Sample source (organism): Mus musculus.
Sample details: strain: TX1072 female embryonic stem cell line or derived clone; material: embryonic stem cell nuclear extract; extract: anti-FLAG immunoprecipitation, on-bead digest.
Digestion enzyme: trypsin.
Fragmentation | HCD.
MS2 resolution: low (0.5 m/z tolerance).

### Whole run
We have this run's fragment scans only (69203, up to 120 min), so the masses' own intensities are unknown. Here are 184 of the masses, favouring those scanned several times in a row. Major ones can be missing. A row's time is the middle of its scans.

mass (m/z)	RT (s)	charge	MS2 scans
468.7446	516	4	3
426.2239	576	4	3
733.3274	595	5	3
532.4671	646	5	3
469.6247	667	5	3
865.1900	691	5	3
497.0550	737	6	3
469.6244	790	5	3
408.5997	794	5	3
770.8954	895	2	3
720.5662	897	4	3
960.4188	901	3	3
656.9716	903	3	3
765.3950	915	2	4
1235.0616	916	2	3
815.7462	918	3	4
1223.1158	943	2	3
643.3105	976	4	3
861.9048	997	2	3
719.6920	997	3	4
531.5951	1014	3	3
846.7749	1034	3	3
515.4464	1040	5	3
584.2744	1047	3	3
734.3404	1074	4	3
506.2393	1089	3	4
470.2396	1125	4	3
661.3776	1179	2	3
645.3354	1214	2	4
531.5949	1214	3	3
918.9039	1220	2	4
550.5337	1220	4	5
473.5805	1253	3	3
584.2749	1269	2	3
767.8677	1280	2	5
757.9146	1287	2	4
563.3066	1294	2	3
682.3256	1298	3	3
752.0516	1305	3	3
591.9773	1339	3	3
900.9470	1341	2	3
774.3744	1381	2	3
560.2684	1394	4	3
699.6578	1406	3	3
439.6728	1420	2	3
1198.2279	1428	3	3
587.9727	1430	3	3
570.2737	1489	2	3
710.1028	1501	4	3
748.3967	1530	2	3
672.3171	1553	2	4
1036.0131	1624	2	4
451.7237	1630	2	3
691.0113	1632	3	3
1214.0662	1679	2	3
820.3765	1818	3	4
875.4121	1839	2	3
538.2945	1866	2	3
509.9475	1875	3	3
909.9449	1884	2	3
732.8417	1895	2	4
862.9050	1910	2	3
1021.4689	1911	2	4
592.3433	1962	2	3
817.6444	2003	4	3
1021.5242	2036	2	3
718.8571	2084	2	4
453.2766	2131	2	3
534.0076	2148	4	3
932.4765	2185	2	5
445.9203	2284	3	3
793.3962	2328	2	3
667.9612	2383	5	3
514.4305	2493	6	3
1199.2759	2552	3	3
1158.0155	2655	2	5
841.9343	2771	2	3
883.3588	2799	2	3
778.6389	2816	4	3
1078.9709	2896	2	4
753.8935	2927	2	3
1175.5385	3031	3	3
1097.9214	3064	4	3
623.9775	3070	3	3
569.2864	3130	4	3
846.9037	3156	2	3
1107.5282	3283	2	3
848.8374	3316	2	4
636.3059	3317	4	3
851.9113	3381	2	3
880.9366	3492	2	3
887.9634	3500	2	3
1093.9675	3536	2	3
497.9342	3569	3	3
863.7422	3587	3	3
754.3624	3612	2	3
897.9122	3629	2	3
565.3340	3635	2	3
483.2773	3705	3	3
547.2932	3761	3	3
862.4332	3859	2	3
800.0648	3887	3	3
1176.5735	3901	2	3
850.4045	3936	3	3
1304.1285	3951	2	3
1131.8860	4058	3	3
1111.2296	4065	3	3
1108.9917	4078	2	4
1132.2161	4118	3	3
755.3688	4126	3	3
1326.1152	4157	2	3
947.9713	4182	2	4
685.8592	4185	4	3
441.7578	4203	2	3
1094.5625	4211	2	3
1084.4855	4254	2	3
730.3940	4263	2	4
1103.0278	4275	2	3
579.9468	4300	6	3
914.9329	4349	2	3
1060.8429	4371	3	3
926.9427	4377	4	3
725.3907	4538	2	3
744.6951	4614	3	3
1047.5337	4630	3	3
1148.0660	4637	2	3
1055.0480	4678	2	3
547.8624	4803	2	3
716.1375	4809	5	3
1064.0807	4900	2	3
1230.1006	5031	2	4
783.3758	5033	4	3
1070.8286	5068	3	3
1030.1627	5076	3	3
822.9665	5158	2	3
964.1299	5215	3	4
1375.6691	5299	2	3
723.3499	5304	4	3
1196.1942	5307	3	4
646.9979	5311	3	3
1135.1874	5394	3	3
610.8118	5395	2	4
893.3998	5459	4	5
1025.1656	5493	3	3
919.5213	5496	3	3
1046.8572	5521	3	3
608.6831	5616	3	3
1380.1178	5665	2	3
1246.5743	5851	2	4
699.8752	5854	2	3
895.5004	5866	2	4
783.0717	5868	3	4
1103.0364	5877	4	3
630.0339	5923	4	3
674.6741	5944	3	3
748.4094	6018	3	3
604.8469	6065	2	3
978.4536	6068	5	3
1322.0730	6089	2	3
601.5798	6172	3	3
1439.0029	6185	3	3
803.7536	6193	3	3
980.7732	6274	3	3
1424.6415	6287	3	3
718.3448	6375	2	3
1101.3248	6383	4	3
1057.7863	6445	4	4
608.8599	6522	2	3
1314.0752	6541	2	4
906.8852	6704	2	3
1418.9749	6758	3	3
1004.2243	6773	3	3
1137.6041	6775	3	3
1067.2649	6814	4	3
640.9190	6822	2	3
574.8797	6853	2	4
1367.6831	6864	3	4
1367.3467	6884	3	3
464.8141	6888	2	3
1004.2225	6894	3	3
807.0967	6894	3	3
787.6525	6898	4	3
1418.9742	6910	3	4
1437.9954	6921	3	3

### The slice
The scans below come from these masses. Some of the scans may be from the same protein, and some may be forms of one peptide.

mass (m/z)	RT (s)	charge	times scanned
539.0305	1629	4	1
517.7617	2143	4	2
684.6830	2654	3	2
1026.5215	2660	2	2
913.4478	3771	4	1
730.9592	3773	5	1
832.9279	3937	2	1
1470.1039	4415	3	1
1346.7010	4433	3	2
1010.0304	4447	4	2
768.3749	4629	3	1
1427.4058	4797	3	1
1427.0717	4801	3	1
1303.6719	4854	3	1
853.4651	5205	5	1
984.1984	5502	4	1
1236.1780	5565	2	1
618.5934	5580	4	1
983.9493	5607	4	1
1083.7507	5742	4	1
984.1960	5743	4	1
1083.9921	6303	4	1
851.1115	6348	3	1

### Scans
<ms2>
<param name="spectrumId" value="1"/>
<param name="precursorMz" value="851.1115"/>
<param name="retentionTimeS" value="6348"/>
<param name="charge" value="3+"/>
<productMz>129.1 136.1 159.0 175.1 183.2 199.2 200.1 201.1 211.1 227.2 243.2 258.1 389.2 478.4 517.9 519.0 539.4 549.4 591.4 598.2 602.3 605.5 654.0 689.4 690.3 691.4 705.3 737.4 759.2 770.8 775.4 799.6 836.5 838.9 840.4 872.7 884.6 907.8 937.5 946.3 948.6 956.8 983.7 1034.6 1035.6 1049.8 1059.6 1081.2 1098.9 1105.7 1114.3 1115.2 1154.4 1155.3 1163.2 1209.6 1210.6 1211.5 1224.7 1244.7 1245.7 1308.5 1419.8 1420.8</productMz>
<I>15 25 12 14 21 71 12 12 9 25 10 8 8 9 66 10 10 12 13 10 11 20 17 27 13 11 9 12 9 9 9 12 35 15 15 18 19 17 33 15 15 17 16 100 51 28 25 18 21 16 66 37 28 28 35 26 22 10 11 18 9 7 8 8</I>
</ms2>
Top hit: LLEGEESRIS(ph)LPLPTFSSLNLR [65%]; alternatively LLEGEES(ph)RISLPLPTFSSLNLR [30%]
Same sequence; the site is what is uncertain.
Peak identities (top candidate):
- 175.1: y1
- 199.2: a2
- 227.2: b2
- 517.9: y9 2+
- 602.3: y5
- 605.5: b11-H3PO4 2+
- 654.0: b12-H3PO4 2+
- 689.4: y6
- 690.3: y6 13C
- 759.2: b14-H3PO4 2+ or b13 2+
- 836.5: y7
- 937.5: y8
- 956.8: y17-H3PO4 2+
- 1034.6: y9
- 1035.6: y9 13C
- 1049.8: y19-H3PO4 2+
- 1098.9: y19 2+
- 1114.3: y20-H3PO4 2+
- 1163.2: y20 2+
- 1209.6: b11-H3PO4
- 1210.6: b11-H3PO4 13C
- 1244.7: y11
- 1245.7: y11 13C
- 1419.8: b13-H3PO4
- 1420.8: b13-H3PO4 13C

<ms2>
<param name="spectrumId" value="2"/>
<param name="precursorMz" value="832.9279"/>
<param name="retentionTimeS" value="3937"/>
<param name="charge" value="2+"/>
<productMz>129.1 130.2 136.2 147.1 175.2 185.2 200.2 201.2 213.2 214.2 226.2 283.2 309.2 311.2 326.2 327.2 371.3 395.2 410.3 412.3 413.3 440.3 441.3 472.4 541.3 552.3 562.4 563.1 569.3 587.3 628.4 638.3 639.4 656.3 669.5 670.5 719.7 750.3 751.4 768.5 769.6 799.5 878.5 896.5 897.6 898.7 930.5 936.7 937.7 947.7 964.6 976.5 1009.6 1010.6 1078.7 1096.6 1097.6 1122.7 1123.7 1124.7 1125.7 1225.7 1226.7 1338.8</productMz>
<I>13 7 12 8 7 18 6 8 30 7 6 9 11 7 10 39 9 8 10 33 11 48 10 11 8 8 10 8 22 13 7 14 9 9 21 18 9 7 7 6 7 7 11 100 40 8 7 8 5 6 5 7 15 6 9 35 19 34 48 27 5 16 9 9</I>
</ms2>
Top hit: ET(-h2o)NLESLPLVDTHSK [55%]; alternatively E(-h2o)TNLESLPLVDTHSK [30%]
Same sequence; the site is what is uncertain.
Peak identities (top candidate):
- 129.1: y1-H2O
- 147.1: y1
- 185.2: a2
- 213.2: b2
- 309.2: b3-H2O
- 327.2: b3
- 371.3: y3
- 412.3: a4
- 440.3: b4
- 441.3: b4 13C
- 472.4: y4
- 541.3: a5
- 552.3: b5-NH3
- 569.3: b5
- 587.3: y5
- 628.4: a6
- 638.3: b6-H2O
- 656.3: b6
- 768.5: y14 2+
- 769.6: b7
- 799.5: y7
- 878.5: y8-H2O
- 896.5: y8
- 897.6: y8 13C
- 1009.6: y9
- 1010.6: y9 13C
- 1078.7: b10
- 1096.6: y10
- 1097.6: y10 13C
- 1225.7: y11
- 1226.7: y11 13C
- 1338.8: y12

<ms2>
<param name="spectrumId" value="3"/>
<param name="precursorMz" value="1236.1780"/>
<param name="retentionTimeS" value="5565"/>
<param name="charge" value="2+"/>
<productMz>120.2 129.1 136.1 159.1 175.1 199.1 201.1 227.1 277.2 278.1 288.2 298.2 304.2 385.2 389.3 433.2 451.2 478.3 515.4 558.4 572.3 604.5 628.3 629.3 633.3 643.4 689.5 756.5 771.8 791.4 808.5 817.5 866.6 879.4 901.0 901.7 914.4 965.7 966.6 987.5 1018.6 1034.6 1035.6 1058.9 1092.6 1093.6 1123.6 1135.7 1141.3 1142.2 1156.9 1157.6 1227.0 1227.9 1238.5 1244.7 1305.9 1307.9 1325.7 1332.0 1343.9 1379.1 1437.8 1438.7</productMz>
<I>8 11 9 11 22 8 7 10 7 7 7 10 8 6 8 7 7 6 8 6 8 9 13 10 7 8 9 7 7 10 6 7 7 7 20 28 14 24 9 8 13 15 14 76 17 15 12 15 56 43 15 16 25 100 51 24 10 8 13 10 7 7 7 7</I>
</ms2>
Top hit: LLEGEESRISLPLPTFSSLNLR [99%]
Peak identities:
- 120.2: immonium F
- 175.1: y1
- 199.1: a2
- 227.1: b2
- 288.2: y2
- 515.4: y4
- 643.4: a6
- 689.5: y6
- 901.0: y16 2+
- 914.4: b8
- 965.7: y17 2+
- 1034.6: y9
- 1058.9: y19 2+
- 1092.6: b20 2+
- 1227.0: precursor-H2O 2+
- 1244.7: y11
- 1437.8: b13
- 1438.7: b13 13C

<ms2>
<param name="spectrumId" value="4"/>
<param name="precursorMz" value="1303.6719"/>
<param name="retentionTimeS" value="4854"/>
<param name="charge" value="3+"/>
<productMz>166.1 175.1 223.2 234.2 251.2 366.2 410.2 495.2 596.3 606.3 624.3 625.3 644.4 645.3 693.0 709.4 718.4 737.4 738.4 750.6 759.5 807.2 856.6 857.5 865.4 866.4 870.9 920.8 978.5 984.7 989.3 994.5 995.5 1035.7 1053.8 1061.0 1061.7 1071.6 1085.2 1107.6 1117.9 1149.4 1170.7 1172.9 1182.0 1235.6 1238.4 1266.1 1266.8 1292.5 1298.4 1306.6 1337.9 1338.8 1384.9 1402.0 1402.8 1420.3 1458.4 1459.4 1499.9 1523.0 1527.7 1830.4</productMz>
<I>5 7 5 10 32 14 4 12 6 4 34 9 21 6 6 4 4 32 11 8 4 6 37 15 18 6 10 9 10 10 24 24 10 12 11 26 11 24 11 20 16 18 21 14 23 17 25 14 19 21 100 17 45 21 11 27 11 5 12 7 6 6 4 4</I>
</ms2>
Top hit: LHDEEIQELQAQIQEQHVQIDVDVSKPDLTAALR [99%]
Peak identities:
- 175.1: y1
- 223.2: a2
- 234.2: b2-NH3
- 251.2: b2
- 366.2: b3
- 495.2: b4
- 596.3: a5
- 606.3: b5-H2O
- 624.3: b5
- 625.3: b5 13C
- 644.4: y6
- 645.3: y6 13C
- 693.0: y13 2+
- 709.4: a6
- 737.4: b6
- 738.4: b6 13C
- 750.6: y14 2+
- 759.5: y7
- 807.2: y15 2+
- 856.6: y8
- 857.5: y8 13C
- 865.4: b7
- 866.4: b7 13C
- 920.8: y17 2+
- 984.7: y9
- 989.3: y18 2+
- 994.5: b8
- 995.5: b8 13C
- 1035.7: b17 2+
- 1071.6: y10
- 1085.2: b18 2+
- 1107.6: b9
- 1117.9: y20 2+
- 1149.4: b19 2+
- 1170.7: y11
- 1172.9: y21-H2O 2+
- 1182.0: y31 3+ or y21 2+
- 1235.6: b10
- 1238.4: y22 2+
- 1266.1: y33 3+
- 1306.6: b11
- 1337.9: y24 2+
- 1384.9: y13
- 1402.0: y25 2+
- 1458.4: y26 2+
- 1499.9: y14
- 1523.0: y27 2+
- 1527.7: b26 2+
- 1830.4: y32 2+

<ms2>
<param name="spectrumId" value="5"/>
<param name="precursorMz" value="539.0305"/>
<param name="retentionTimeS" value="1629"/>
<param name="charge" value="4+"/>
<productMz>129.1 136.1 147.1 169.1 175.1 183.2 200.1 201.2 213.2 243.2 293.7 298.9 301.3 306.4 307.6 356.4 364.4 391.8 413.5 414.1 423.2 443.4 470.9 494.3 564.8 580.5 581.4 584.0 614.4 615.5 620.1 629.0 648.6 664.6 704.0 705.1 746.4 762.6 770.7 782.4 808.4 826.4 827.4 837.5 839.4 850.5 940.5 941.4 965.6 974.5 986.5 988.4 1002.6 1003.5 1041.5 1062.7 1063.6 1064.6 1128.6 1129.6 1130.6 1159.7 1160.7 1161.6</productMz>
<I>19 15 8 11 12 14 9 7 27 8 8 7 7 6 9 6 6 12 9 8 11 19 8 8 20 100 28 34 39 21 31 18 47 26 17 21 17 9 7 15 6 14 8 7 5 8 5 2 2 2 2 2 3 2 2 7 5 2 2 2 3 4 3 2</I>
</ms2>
Top hit: SGRSPEPDPAPPKETLTFAR [99%]
Peak identities:
- 175.1: y1
- 243.2: b5 2+
- 301.3: b3
- 307.6: b6 2+
- 356.4: b7 2+
- 443.4: y12 3+
- 494.3: y4
- 580.5: y10 2+
- 614.4: b6
- 615.5: b6 13C
- 664.6: y12 2+
- 770.7: y14 2+
- 808.4: b8-H2O
- 826.4: b8
- 827.4: b8 13C
- 837.5: y7
- 965.6: y8
- 1062.7: y9
- 1063.6: y9 13C
- 1159.7: y10
- 1160.7: y10 13C

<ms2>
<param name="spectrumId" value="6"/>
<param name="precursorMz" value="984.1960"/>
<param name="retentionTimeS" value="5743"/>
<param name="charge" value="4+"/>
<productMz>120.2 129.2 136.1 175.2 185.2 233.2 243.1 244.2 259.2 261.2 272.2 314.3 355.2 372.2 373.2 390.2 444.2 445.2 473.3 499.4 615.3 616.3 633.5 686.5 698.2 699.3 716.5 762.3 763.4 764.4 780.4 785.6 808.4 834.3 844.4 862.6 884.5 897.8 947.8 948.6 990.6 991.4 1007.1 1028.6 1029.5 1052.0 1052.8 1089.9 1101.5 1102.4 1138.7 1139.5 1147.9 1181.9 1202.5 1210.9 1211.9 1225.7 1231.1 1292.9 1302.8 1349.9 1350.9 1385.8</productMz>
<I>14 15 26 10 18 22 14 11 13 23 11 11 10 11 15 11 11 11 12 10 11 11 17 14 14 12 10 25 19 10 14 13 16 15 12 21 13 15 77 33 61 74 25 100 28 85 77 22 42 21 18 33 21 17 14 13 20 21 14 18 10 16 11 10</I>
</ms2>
Top hit: EMEENFALEAANYEDTIGRLQDEIQNM(ox)KEEMAR [75%]; alternatively EMEENFALEAANYEDTIGRLQDEIQNMKEEM(ox)AR [15%]
Same sequence; the site is what is uncertain.
Peak identities (top candidate):
- 120.2: immonium F
- 136.1: immonium Y
- 175.2: y1
- 233.2: a2
- 243.1: b2-H2O
- 261.2: b2
- 390.2: b3
- 615.3: b5-H2O
- 762.3: b6-H2O
- 780.4: b6
- 808.4: y20 3+
- 834.3: b7-NH3
- 862.6: y21 3+
- 947.8: y24 3+
- 1028.6: y26 3+
- 1089.9: y18 2+
- 1101.5: y28 3+
- 1139.5: y29 3+
- 1211.9: y20 2+
- 1385.8: y23 2+

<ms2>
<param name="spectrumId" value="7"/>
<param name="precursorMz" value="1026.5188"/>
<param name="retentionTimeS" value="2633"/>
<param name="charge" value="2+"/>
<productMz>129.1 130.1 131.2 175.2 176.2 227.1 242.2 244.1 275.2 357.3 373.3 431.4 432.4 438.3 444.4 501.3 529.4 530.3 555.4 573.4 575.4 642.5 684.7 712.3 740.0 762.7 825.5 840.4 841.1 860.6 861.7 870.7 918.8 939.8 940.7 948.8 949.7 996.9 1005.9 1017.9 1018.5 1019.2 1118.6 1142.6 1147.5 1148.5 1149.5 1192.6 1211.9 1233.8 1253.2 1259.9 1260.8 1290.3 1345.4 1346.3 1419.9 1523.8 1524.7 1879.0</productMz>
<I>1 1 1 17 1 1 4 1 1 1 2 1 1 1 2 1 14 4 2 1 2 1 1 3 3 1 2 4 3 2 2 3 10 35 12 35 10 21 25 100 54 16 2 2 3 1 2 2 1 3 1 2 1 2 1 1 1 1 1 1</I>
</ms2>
Top hit: SRLGDLYEEEMRELRR [99%]
Peak identities:
- 175.2: y1
- 444.4: y3
- 529.4: b5
- 530.3: b5 13C
- 573.4: y4
- 712.3: y5-NH3
- 939.8: b15 2+
- 1017.9: precursor-H2O 2+
- 1118.6: y8

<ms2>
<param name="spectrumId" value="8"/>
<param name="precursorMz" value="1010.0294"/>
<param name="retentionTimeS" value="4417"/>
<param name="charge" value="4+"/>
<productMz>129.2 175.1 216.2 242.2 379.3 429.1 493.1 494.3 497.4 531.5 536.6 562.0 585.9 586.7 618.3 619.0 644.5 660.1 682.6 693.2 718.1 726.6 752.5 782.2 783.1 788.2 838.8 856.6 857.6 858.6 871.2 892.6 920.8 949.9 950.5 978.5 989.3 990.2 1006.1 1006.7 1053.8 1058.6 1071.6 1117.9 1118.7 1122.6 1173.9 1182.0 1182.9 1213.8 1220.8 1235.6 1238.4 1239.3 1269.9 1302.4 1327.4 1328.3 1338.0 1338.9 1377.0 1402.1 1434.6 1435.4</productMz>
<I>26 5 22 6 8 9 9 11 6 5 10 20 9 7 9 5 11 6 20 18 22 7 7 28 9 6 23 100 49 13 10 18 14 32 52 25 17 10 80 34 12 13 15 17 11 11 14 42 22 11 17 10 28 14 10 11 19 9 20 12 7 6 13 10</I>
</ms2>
Against scan 4, this peptide measures about 128.09 Da heavier. Recurring here: that scan's y10, y13 2+, y17 2+, y18 2+, y20 2+, y22 2+, y24 2+ and y25 2+. Moved by the same mass: that scan's b2 to 379.3 (b3 here), b3 to 494.3 (b4 here), b5 to 752.5 (b6 here), b8 to 1122.6 (b9 here), b9 to 1235.6 (b10 here).
Top hit: KLHDEEIQELQAQIQEQHVQIDVDVSKPDLTAALR [99%]
Peak identities:
- 175.1: y1
- 242.2: b2
- 379.3: b3
- 429.1: y8 2+
- 493.1: y9 2+
- 494.3: b4
- 497.4: b8 2+
- 531.5: y5
- 536.6: y10 2+
- 562.0: b9 2+
- 585.9: y11 2+
- 618.3: b10 2+
- 644.5: y6
- 660.1: y18 3+
- 682.6: b11 2+
- 693.2: y13 2+
- 718.1: b12 2+
- 752.5: b6
- 788.2: y21 3+
- 838.8: b14 2+
- 856.6: y8
- 857.6: y8 13C
- 871.2: y16 2+
- 920.8: y17 2+
- 989.3: y18 2+
- 1071.6: y10
- 1117.9: y20 2+
- 1122.6: b9
- 1182.0: y21 2+ or y31 3+
- 1235.6: b10
- 1238.4: y22 2+
- 1269.9: b21 2+
- 1302.4: y23 2+
- 1327.4: b22 2+
- 1338.0: y24 2+
- 1377.0: b23 2+
- 1402.1: y25 2+
- 1434.6: b12 or b24 2+

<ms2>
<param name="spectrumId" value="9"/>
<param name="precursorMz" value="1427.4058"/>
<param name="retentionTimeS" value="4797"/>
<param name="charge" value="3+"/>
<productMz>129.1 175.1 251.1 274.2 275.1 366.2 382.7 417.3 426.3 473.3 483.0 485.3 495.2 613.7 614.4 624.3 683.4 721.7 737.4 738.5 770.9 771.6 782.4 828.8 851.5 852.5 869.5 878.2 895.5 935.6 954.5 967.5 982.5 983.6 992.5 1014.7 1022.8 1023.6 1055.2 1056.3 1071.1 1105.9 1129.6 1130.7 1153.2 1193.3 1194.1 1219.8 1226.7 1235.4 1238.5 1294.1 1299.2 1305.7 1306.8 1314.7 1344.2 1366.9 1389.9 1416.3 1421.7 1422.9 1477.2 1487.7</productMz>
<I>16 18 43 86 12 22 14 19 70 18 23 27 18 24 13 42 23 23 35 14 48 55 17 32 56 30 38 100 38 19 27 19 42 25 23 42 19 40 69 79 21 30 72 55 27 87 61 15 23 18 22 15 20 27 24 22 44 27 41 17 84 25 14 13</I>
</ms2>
Top hit: LHDEEIQELQAQIQEQHVQIDVDVSKPDLTAALRDVR as its M+1 isotope [85%]
Peak identities:
- 175.1: y1
- 251.1: b2
- 274.2: y2
- 366.2: b3
- 495.2: b4
- 624.3: b5
- 721.7: y13 2+
- 737.4: b6
- 738.5: b6 13C
- 770.9: y14 2+
- 782.4: y7-H2O
- 878.2: y16 2+
- 935.6: y17 2+
- 1014.7: y9
- 1056.3: y19 2+
- 1105.9: y20 2+
- 1129.6: y10
- 1130.7: y10 13C
- 1226.7: y11
- 1238.5: y22 2+
- 1305.7: y34 3+
- 1366.9: y24 2+
- 1487.7: y26 2+

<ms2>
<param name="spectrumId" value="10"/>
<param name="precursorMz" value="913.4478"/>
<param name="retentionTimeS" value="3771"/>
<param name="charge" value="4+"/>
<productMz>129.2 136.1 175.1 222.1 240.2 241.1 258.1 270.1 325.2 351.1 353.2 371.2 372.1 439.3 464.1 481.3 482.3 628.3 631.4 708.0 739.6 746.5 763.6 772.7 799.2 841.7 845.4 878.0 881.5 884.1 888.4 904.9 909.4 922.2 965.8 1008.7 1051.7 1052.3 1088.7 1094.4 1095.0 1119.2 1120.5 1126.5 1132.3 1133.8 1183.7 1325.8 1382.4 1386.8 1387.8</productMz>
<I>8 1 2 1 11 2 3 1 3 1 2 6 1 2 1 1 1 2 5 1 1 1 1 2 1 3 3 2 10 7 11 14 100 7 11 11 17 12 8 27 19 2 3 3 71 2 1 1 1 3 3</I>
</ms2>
Top hit: EKLQEEMLQREEAESTLQSFRQDVDNASLAR [99%]
Peak identities:
- 175.1: y1
- 240.2: b2-H2O
- 258.1: b2
- 353.2: b3-H2O
- 371.2: b3
- 372.1: b3 13C
- 628.3: b5
- 631.4: y6
- 841.7: y22 3+
- 845.4: y8
- 884.1: y23 3+
- 888.4: b7
- 965.8: y25 3+
- 1008.7: y26 3+
- 1051.7: y27 3+
- 1088.7: y10 or y28-NH3 3+
- 1094.4: y28 3+
- 1132.3: y29 3+

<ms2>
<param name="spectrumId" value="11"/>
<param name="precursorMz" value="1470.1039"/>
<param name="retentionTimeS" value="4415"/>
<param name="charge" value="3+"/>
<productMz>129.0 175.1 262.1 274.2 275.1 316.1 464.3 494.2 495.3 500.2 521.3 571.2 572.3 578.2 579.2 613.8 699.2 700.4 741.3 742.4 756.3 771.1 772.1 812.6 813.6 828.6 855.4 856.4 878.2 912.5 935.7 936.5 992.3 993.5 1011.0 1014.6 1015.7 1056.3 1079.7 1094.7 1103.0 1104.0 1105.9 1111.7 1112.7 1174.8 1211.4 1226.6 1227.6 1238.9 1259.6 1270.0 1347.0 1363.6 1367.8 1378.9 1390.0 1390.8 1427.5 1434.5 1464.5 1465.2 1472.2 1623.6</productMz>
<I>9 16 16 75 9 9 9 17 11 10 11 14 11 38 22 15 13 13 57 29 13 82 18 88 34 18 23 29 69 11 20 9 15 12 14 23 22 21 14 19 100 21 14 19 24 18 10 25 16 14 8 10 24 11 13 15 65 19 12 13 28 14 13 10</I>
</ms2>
Top hit: KLHDEEIQELQAQIQEQHVQIDVDVSKPDLTAALRDVR as its M+1 isotope [85%]
Peak identities:
- 175.1: y1
- 274.2: y2
- 494.2: b4
- 613.8: y11 2+
- 771.1: y14 2+
- 828.6: y15 2+
- 878.2: y16 2+
- 935.7: y17 2+
- 992.3: y18 2+ or y26 3+
- 1014.6: y9
- 1056.3: y19 2+
- 1105.9: y20 2+
- 1226.6: y11
- 1227.6: y11 13C
- 1270.0: b21 2+
- 1363.6: b11
- 1367.8: b23-H2O 2+
- 1378.9: b36 3+
- 1434.5: b24 2+ or b12

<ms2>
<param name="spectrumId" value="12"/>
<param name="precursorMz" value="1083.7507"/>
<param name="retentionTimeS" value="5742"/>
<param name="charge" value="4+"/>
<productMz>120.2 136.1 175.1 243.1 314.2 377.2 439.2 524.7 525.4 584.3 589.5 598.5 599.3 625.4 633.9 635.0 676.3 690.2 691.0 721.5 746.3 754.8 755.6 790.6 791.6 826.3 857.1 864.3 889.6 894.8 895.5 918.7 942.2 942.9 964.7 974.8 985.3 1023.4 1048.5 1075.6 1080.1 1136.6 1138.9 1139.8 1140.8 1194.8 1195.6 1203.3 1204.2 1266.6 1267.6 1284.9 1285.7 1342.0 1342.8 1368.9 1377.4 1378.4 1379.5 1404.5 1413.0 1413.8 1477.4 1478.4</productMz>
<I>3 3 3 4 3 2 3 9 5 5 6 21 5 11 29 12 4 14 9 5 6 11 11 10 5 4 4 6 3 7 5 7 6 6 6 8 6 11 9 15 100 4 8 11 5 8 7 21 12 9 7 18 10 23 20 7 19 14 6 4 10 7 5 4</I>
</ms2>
Top hit: QMREMEENFALEAANYQDTIGRLQDEIQNMKEEMAR [99%]
Peak identities:
- 136.1: immonium Y
- 175.1: y1
- 377.2: y3
- 524.7: b8 2+
- 598.5: b9 2+
- 625.4: y10 2+
- 633.9: b10 2+
- 676.3: b5
- 690.2: b11 2+ or y11 2+
- 721.5: y18 3+
- 746.3: y6-NH3
- 754.8: b12 2+
- 790.6: b13 2+
- 894.8: y22 3+
- 942.2: y24 3+
- 974.8: y16 2+
- 1048.5: b8
- 1138.9: y19 2+
- 1203.3: y20 2+
- 1266.6: b10
- 1267.6: b10 13C
- 1284.9: y21 2+
- 1342.0: y22 2+
- 1377.4: y23 2+
- 1413.0: y24 2+

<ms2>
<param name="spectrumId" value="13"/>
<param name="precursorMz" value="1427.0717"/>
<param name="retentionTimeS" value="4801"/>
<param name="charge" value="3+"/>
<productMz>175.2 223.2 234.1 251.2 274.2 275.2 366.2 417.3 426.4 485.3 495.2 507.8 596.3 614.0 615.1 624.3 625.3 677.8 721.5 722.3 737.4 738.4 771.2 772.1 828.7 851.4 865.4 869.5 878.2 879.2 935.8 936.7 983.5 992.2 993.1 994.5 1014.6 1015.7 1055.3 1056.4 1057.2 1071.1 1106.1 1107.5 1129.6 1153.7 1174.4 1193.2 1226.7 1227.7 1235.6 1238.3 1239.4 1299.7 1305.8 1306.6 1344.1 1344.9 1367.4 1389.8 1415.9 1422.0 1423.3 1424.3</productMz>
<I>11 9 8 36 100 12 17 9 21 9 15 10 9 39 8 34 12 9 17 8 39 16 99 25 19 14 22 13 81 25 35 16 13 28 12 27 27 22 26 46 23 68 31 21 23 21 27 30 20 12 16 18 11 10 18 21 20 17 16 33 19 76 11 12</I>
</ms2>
Against scan 4, this peptide measures about 370.20 Da heavier. Shared peaks include that scan's b5, b6, b7, b8, b9, b10, b11 and y1. Moved by the same mass, divided by the ion's charge: scan 4's y6 to 1014.6 (y9 here), y7 to 1129.6 (y10 here), y8 to 1226.7 (y11 here), y13 2+ to 878.2 (y16 2+ here), y14 2+ to 935.8 (y17 2+ here).
Top hit: LHDEEIQELQAQIQEQHVQIDVDVSKPDLTAALRDVR [99%]
Peak identities:
- 175.2: y1
- 223.2: a2
- 251.2: b2
- 274.2: y2
- 366.2: b3
- 495.2: b4
- 507.8: y9 2+
- 614.0: y11 2+
- 624.3: b5
- 625.3: b5 13C
- 721.5: y13 2+
- 737.4: b6
- 738.4: b6 13C
- 771.2: y14 2+
- 828.7: y15 2+
- 865.4: b7
- 878.2: y16 2+
- 935.8: y17 2+
- 992.2: y18 2+ or y26 3+
- 994.5: b8
- 1014.6: y9
- 1015.7: y9 13C
- 1056.4: y19 2+
- 1106.1: y20 2+
- 1107.5: b9
- 1129.6: y10
- 1174.4: y21 2+
- 1226.7: y11
- 1227.7: y11 13C
- 1235.6: b10
- 1238.3: y22 2+
- 1306.6: b11
- 1389.8: y36 3+
- 1423.3: y25 2+

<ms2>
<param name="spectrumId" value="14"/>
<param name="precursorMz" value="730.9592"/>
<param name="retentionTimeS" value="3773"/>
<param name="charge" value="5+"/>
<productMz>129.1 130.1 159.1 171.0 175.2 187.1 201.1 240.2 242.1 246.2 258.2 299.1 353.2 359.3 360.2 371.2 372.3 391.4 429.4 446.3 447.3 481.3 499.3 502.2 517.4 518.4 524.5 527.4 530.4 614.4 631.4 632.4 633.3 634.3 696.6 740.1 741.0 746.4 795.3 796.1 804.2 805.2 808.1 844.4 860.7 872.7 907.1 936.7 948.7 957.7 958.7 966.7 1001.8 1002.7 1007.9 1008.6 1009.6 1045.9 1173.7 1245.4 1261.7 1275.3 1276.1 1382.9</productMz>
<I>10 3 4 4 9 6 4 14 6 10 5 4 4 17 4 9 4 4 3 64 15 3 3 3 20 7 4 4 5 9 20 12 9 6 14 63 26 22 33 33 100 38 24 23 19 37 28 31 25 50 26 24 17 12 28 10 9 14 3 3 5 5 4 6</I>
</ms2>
Same neutral mass as scan 10, at another charge and at about the same time. The peaks in common include that scan's b2, b3, y1 and y6.
Top hit: EKLQEEMLQREEAESTLQSFRQDVDNASLAR [99%]
Peak identities:
- 175.2: y1
- 240.2: b2-H2O
- 246.2: y2
- 258.2: b2
- 359.3: y3
- 360.2: y3 13C
- 371.2: b3
- 446.3: y4
- 447.3: y4 13C
- 517.4: y5
- 518.4: y5 13C
- 631.4: y6
- 696.6: y12 2+
- 740.1: y13 2+
- 746.4: y7
- 804.2: y14 2+
- 808.1: b13 2+
- 860.7: y15 2+
- 872.7: b14 2+
- 907.1: b15-H2O 2+
- 957.7: b16-H2O 2+
- 966.7: b16 2+
- 1007.9: b25 3+
- 1261.7: y22 2+

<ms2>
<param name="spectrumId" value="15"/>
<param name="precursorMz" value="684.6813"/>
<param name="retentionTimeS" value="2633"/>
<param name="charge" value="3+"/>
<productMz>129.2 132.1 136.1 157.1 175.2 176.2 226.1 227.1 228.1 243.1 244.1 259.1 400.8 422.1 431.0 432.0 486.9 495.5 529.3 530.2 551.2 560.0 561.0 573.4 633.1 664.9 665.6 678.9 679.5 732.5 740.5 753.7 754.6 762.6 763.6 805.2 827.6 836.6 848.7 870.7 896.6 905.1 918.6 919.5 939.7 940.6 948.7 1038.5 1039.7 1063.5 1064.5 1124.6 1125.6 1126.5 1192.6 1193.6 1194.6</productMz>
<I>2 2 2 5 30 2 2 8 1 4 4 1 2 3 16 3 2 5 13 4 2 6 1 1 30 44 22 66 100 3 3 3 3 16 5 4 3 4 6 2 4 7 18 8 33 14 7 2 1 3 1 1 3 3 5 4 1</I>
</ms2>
Same neutral mass as scan 7, in a different charge state and at about the same time. Shared peaks include scan 7's b5, b15 2+ and y1.
Top hit: SRLGDLYEEEMRELRR [99%]
Peak identities:
- 136.1: immonium Y
- 157.1: y1-H2O
- 175.2: y1
- 226.1: b2-H2O
- 227.1: b2-NH3
- 244.1: b2
- 431.0: y6 2+
- 529.3: b5
- 530.2: b5 13C
- 678.9: precursor-H2O 3+
- 740.5: b12 2+
- 762.6: y11 2+
- 805.2: b13 2+
- 848.7: y13 2+
- 905.1: y14 2+
- 939.7: b15 2+
- 1063.5: b9
- 1064.5: b9 13C
- 1192.6: b10
- 1193.6: b10 13C

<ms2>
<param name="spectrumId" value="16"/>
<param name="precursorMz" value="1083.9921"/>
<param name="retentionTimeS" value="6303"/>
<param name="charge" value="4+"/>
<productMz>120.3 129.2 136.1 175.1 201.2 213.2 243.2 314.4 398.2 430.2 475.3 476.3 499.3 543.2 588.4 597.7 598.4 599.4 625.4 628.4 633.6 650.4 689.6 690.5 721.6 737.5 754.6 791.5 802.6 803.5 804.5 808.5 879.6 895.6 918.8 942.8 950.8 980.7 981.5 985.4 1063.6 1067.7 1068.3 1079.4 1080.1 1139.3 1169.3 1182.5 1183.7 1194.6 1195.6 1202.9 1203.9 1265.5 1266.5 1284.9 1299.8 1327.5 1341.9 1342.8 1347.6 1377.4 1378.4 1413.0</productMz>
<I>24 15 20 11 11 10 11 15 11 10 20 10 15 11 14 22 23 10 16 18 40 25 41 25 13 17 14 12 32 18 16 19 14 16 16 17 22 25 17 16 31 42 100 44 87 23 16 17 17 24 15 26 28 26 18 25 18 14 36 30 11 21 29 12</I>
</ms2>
Top hit: QMREMEENFALEAANYEDTIGRLQDEIQNMKEEMAR [90%]
Peak identities:
- 120.3: immonium F
- 136.1: immonium Y
- 175.1: y1
- 243.2: b2-NH3
- 398.2: b3-H2O
- 598.4: b9 2+
- 633.6: b10 2+
- 721.6: y18 3+
- 942.8: y24 3+
- 1079.4: precursor-H2O 4+
- 1139.3: y19 2+
- 1203.9: y20 2+
- 1341.9: y22 2+
- 1347.6: b23-H2O 2+
- 1413.0: y24 2+

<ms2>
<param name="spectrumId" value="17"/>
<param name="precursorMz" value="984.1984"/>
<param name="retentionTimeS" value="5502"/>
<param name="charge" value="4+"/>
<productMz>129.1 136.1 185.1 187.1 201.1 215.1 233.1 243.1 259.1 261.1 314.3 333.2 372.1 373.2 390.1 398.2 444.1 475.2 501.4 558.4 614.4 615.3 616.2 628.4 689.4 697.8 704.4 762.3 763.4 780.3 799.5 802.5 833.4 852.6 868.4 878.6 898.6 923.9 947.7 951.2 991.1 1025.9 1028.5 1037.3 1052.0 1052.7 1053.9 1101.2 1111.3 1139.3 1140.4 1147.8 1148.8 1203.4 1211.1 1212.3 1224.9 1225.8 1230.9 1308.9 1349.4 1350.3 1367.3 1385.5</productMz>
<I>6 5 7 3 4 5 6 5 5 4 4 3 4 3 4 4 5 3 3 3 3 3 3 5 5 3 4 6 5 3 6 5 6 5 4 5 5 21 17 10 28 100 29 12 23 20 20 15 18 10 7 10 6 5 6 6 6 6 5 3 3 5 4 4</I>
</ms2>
Top hit: EMEENFALEAANYEDTIGRLQDEIQNM(ox)KEEMAR [45%]; alternatively EMEENFALEAANYQDTIGRLQDEIQNM(ox)KEEMAR as its M+1 isotope [15%]; alternatively EMEENFALEAANYQDTIGRLQ(deam)DEIQNM(ox)KEEMAR [10%]
Peak identities (top candidate):
- 136.1: immonium Y
- 233.1: a2
- 243.1: b2-H2O
- 261.1: b2
- 372.1: b3-H2O
- 390.1: b3
- 615.3: b5-H2O
- 697.8: y11 2+
- 762.3: b6-H2O
- 780.3: b6
- 991.1: y25 3+
- 1028.5: y26 3+
- 1101.2: y28 3+
- 1139.3: y29 3+
- 1350.3: y22 2+

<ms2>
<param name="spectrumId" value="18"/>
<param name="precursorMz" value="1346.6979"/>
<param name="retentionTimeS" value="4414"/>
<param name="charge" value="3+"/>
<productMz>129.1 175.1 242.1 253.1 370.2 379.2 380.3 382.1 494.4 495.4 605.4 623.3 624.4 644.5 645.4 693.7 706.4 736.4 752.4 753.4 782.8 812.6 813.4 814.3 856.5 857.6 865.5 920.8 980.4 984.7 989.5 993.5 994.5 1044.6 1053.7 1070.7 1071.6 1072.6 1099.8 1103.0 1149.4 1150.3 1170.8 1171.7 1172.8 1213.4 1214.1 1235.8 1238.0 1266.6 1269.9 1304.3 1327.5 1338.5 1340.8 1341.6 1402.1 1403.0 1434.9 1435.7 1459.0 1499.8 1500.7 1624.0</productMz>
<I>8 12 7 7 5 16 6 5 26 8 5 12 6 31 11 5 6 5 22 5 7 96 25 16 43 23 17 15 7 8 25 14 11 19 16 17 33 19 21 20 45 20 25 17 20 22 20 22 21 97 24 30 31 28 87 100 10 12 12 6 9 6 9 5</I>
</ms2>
Top hit: KLHDEEIQELQ(deam)AQIQEQHVQIDVDVSKPDLTAALR [35%]; alternatively KLHDEEIQELQAQ(deam)IQEQHVQIDVDVSKPDLTAALR [25%]; alternatively KLHDEEIQELQAQIQEQHVQ(deam)IDVDVSKPDLTAALR [15%]; alternatively KLHDEEIQELQAQIQEQ(deam)HVQIDVDVSKPDLTAALR [5%]
Same sequence; the site is what is uncertain.
Peak identities (top candidate):
- 175.1: y1
- 242.1: b2
- 379.2: b3
- 494.4: b4
- 495.4: b4 13C
- 605.4: b5-H2O
- 623.3: b5
- 624.4: b5 13C
- 644.5: y6
- 645.4: y6 13C
- 752.4: b6
- 753.4: b6 13C
- 856.5: y8
- 857.6: y8 13C
- 865.5: b7
- 920.8: y17 2+
- 984.7: y9
- 989.5: y18 2+
- 993.5: b8
- 1071.6: y10
- 1072.6: y10 13C
- 1149.4: b19 2+
- 1170.8: y11
- 1171.7: y11 13C
- 1172.8: y21-H2O 2+
- 1235.8: b10
- 1238.0: y22 2+
- 1266.6: y33 3+
- 1304.3: y34 3+
- 1327.5: b22 2+
- 1340.8: precursor-H2O 3+
- 1434.9: b24 2+
- 1459.0: y26 2+
- 1499.8: y14

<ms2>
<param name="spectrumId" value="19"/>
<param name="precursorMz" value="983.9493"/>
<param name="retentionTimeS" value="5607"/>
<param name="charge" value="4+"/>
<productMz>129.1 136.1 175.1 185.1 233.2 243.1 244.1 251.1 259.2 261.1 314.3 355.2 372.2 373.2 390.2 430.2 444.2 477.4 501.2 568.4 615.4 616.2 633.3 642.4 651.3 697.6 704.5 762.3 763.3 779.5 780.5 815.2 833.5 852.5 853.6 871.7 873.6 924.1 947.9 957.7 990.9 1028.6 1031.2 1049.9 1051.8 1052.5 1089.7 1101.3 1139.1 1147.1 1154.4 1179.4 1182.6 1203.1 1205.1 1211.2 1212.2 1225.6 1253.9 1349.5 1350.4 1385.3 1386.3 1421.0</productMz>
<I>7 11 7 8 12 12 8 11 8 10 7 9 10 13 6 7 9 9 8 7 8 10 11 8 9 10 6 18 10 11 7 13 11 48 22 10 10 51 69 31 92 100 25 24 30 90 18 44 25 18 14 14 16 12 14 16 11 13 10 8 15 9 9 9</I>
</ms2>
Top hit: EMEENFALEAANYQDTIGRLQDEIQNMKEEM(ox)AR [90%]; alternatively EMEENFALEAANYQDTIGRLQDEIQNM(ox)KEEMAR [10%]
Same sequence; the site is what is uncertain.
Peak identities (top candidate):
- 136.1: immonium Y
- 175.1: y1
- 233.2: a2
- 243.1: b2-H2O
- 261.1: b2
- 372.2: b3-H2O
- 390.2: b3
- 501.2: b4-H2O
- 615.4: b5-H2O
- 616.2: b5-NH3
- 651.3: y5
- 762.3: b6-H2O or y6-NH3
- 779.5: y6
- 833.5: b7-H2O
- 924.1: y23 3+
- 947.9: y24 3+
- 990.9: y25 3+
- 1028.6: y26 3+
- 1051.8: y27 3+
- 1089.7: y18 2+
- 1101.3: y28 3+
- 1147.1: y19 2+
- 1211.2: y20 2+
- 1253.9: b32 3+
- 1349.5: b12
- 1385.3: y23 2+
- 1421.0: y24 2+

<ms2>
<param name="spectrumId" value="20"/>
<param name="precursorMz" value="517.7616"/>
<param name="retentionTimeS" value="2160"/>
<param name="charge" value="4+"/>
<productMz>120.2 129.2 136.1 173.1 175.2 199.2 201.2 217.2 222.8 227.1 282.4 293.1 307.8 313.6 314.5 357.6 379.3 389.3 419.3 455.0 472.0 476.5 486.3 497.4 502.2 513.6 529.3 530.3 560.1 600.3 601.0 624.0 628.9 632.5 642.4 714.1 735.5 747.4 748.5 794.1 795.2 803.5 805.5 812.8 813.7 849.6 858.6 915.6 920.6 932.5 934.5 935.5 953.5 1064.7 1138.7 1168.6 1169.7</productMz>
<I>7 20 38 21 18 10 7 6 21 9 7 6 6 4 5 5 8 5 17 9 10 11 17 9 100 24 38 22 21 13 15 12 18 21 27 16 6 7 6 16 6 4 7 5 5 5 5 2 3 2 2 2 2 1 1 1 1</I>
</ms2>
Against scan 15, this peptide measures about 16.00 Da heavier. The peaks in common include that scan's b5 and y1. Moved by the same mass, divided by the ion's charge: scan 15's b13 2+ to 812.8.
Top hit: SRLGDLYEEEM(ox)RELRR [99%]
Peak identities:
- 136.1: immonium Y
- 175.2: y1
- 222.8: y3 2+
- 227.1: b2-NH3
- 476.5: y10 3+
- 513.6: precursor-H2O 4+
- 529.3: b5
- 632.5: y9 2+
- 642.4: b6
- 714.1: y10 2+
- 805.5: b7
- 812.8: b13 2+
- 858.6: y6-H2O
- 934.5: b8

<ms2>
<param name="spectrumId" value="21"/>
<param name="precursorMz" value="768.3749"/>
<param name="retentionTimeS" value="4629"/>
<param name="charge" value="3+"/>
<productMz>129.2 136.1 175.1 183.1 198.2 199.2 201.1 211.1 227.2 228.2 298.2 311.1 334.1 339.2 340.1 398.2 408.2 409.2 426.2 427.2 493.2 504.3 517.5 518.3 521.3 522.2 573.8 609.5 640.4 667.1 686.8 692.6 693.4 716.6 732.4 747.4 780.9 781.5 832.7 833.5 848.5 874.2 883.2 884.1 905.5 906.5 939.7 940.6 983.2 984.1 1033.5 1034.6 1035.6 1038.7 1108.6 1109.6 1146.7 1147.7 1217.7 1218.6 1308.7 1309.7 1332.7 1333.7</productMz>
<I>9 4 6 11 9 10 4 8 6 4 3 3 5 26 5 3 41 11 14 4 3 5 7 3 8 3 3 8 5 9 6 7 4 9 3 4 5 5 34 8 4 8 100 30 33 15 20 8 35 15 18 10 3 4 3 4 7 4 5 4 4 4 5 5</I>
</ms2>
Top hit: (pyro)-QVQSLTCEVDALKGTNESLER [99%]
Peak identities:
- 175.1: y1
- 183.1: a2
- 211.1: b2
- 311.1: a3
- 339.2: b3
- 398.2: a4
- 408.2: b4-H2O
- 426.2: b4
- 427.2: b4 13C
- 504.3: y4
- 517.5: y9 2+
- 573.8: y10 2+
- 609.5: y11 2+
- 640.4: b6
- 667.1: y12 2+
- 716.6: y13 2+
- 747.4: y6
- 780.9: y14 2+
- 832.7: y15 2+
- 848.5: y7
- 874.2: y16-H2O 2+
- 883.2: y16 2+
- 905.5: y8
- 906.5: y8 13C
- 939.7: y17 2+
- 983.2: y18 2+
- 1033.5: y9
- 1034.6: y9 13C
- 1146.7: y10
- 1147.7: y10 13C
- 1217.7: y11
- 1218.6: y11 13C
- 1332.7: y12
- 1333.7: y12 13C

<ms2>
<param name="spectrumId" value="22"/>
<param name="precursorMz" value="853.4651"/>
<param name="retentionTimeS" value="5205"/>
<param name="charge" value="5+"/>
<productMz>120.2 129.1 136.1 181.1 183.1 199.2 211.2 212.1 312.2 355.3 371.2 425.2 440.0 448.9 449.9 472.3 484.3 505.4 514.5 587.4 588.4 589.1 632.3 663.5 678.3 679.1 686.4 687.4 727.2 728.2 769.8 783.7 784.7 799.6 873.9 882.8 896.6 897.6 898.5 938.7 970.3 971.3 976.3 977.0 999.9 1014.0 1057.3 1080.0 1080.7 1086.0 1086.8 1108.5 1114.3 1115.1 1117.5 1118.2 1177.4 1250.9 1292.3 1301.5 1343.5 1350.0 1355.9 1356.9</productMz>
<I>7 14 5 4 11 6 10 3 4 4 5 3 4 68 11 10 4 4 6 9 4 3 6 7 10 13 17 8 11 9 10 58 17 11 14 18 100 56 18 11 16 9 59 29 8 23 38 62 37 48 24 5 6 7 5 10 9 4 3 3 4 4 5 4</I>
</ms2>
Top hit: KLLEGEESRISLPLPTFSSLNLRETNLESLPLVDTHSK [90%]
Peak identities:
- 120.2: immonium F
- 129.1: y1-H2O
- 355.3: b3
- 371.2: y3
- 448.9: y8 2+
- 472.3: y4
- 484.3: b4
- 505.4: y9 2+
- 587.4: y5
- 588.4: y5 13C
- 678.3: b12 2+
- 686.4: y6
- 687.4: y6 13C
- 783.7: b14 2+
- 799.6: y7 or b7
- 882.8: b16 2+
- 896.6: y8
- 897.6: y8 13C
- 976.3: b26 3+
- 977.0: y17 2+
- 999.9: b18 2+
- 1014.0: b27 3+
- 1086.0: b29 3+
- 1177.4: y21 2+
- 1250.9: y22 2+
- 1292.3: y23-H2O 2+
- 1301.5: y23 2+
- 1350.0: y24 2+

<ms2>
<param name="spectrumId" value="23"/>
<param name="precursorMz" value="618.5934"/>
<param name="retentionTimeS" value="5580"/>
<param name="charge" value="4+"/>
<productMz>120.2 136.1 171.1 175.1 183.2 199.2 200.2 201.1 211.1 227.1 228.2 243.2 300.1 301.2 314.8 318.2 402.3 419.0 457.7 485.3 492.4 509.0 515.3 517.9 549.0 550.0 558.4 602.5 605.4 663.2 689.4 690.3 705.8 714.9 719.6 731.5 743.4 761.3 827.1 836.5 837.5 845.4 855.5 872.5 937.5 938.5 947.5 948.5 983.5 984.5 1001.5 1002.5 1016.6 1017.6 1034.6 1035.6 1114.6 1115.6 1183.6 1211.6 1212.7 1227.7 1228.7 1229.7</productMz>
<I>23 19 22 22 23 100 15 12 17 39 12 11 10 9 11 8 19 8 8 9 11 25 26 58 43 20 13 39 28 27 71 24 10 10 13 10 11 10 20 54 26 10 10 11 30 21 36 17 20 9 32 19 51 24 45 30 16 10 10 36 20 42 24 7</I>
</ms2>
The same neutral mass as scan 3, in a different charge state and at about the same time. Shared peaks include that scan's b2, y1, y4, y6 and y9.
Top hit: LLEGEESRISLPLPTFSSLNLR [99%]
Peak identities:
- 120.2: immonium F
- 175.1: y1
- 199.2: a2
- 227.1: b2
- 402.3: y3
- 419.0: y7 2+
- 457.7: b8 2+
- 515.3: y4
- 517.9: y9 2+
- 602.5: y5
- 605.4: b11-H2O 2+
- 663.2: b12 2+
- 689.4: y6
- 690.3: y6 13C
- 719.6: b13 2+
- 836.5: y7
- 837.5: y7 13C
- 937.5: y8
- 938.5: y8 13C
- 1016.6: y9-H2O
- 1034.6: y9
- 1114.6: b10
- 1115.6: b10 13C
- 1227.7: b11
- 1228.7: b11 13C

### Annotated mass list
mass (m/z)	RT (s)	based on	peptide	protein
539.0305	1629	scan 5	SGRSPEPDPAPPKETLTFAR	Cep170b
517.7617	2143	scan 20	SRLGDLYEEEM(ox)RELRR	Vim
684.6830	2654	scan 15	SRLGDLYEEEMRELRR	Vim
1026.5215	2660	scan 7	SRLGDLYEEEMRELRR	Vim
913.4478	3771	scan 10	EKLQEEMLQREEAESTLQSFRQDVDNASLAR	Vim
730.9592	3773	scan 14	EKLQEEMLQREEAESTLQSFRQDVDNASLAR	Vim
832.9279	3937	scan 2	ET(-h2o)NLESLPLVDTHSK (site uncertain)	Vim
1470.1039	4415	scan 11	KLHDEEIQELQAQIQEQHVQIDVDVSKPDLTAALRDVR as its M+1 isotope	Vim
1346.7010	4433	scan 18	KLHDEEIQELQ(deam)AQIQEQHVQIDVDVSKPDLTAALR (site uncertain)	Vim
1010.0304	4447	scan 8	KLHDEEIQELQAQIQEQHVQIDVDVSKPDLTAALR	Vim
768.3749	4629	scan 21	(pyro)-QVQSLTCEVDALKGTNESLER	Vim
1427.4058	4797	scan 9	LHDEEIQELQAQIQEQHVQIDVDVSKPDLTAALRDVR as its M+1 isotope	Vim
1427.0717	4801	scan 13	LHDEEIQELQAQIQEQHVQIDVDVSKPDLTAALRDVR	Vim
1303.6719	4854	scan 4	LHDEEIQELQAQIQEQHVQIDVDVSKPDLTAALR	Vim
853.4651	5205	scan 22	KLLEGEESRISLPLPTFSSLNLRETNLESLPLVDTHSK	Vim
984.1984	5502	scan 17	EMEENFALEAANYEDTIGRLQDEIQNM(ox)KEEMAR (only a guess)	Vim (or a close relative), if the peptide is right
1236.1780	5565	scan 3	LLEGEESRISLPLPTFSSLNLR	Vim
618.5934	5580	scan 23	LLEGEESRISLPLPTFSSLNLR	Vim
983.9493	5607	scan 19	EMEENFALEAANYQDTIGRLQDEIQNMKEEM(ox)AR (site uncertain)	Vim
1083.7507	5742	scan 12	QMREMEENFALEAANYQDTIGRLQDEIQNMKEEMAR	Vim
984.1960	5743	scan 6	EMEENFALEAANYEDTIGRLQDEIQNM(ox)KEEMAR (site uncertain)	Vim (or a close relative)
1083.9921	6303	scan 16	QMREMEENFALEAANYEDTIGRLQDEIQNMKEEMAR	Vim (or a close relative)
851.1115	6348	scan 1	LLEGEESRIS(ph)LPLPTFSSLNLR (site uncertain)	Vim

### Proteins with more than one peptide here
- Scans 1, 2, 3, 4, 6, 7, 8, 9, 10, 11, 12, 13, 14, 15, 16, 18, 19, 20, 21, 22 and 23: 14 peptides of Vimentin (Vim, P20152). These scans cover residues 144-159, 187-217, 236-273, 322-378 and 402-439 of its 466 residues. 2 of the peptides could also come from a close relative. Scan 17 may belong here too.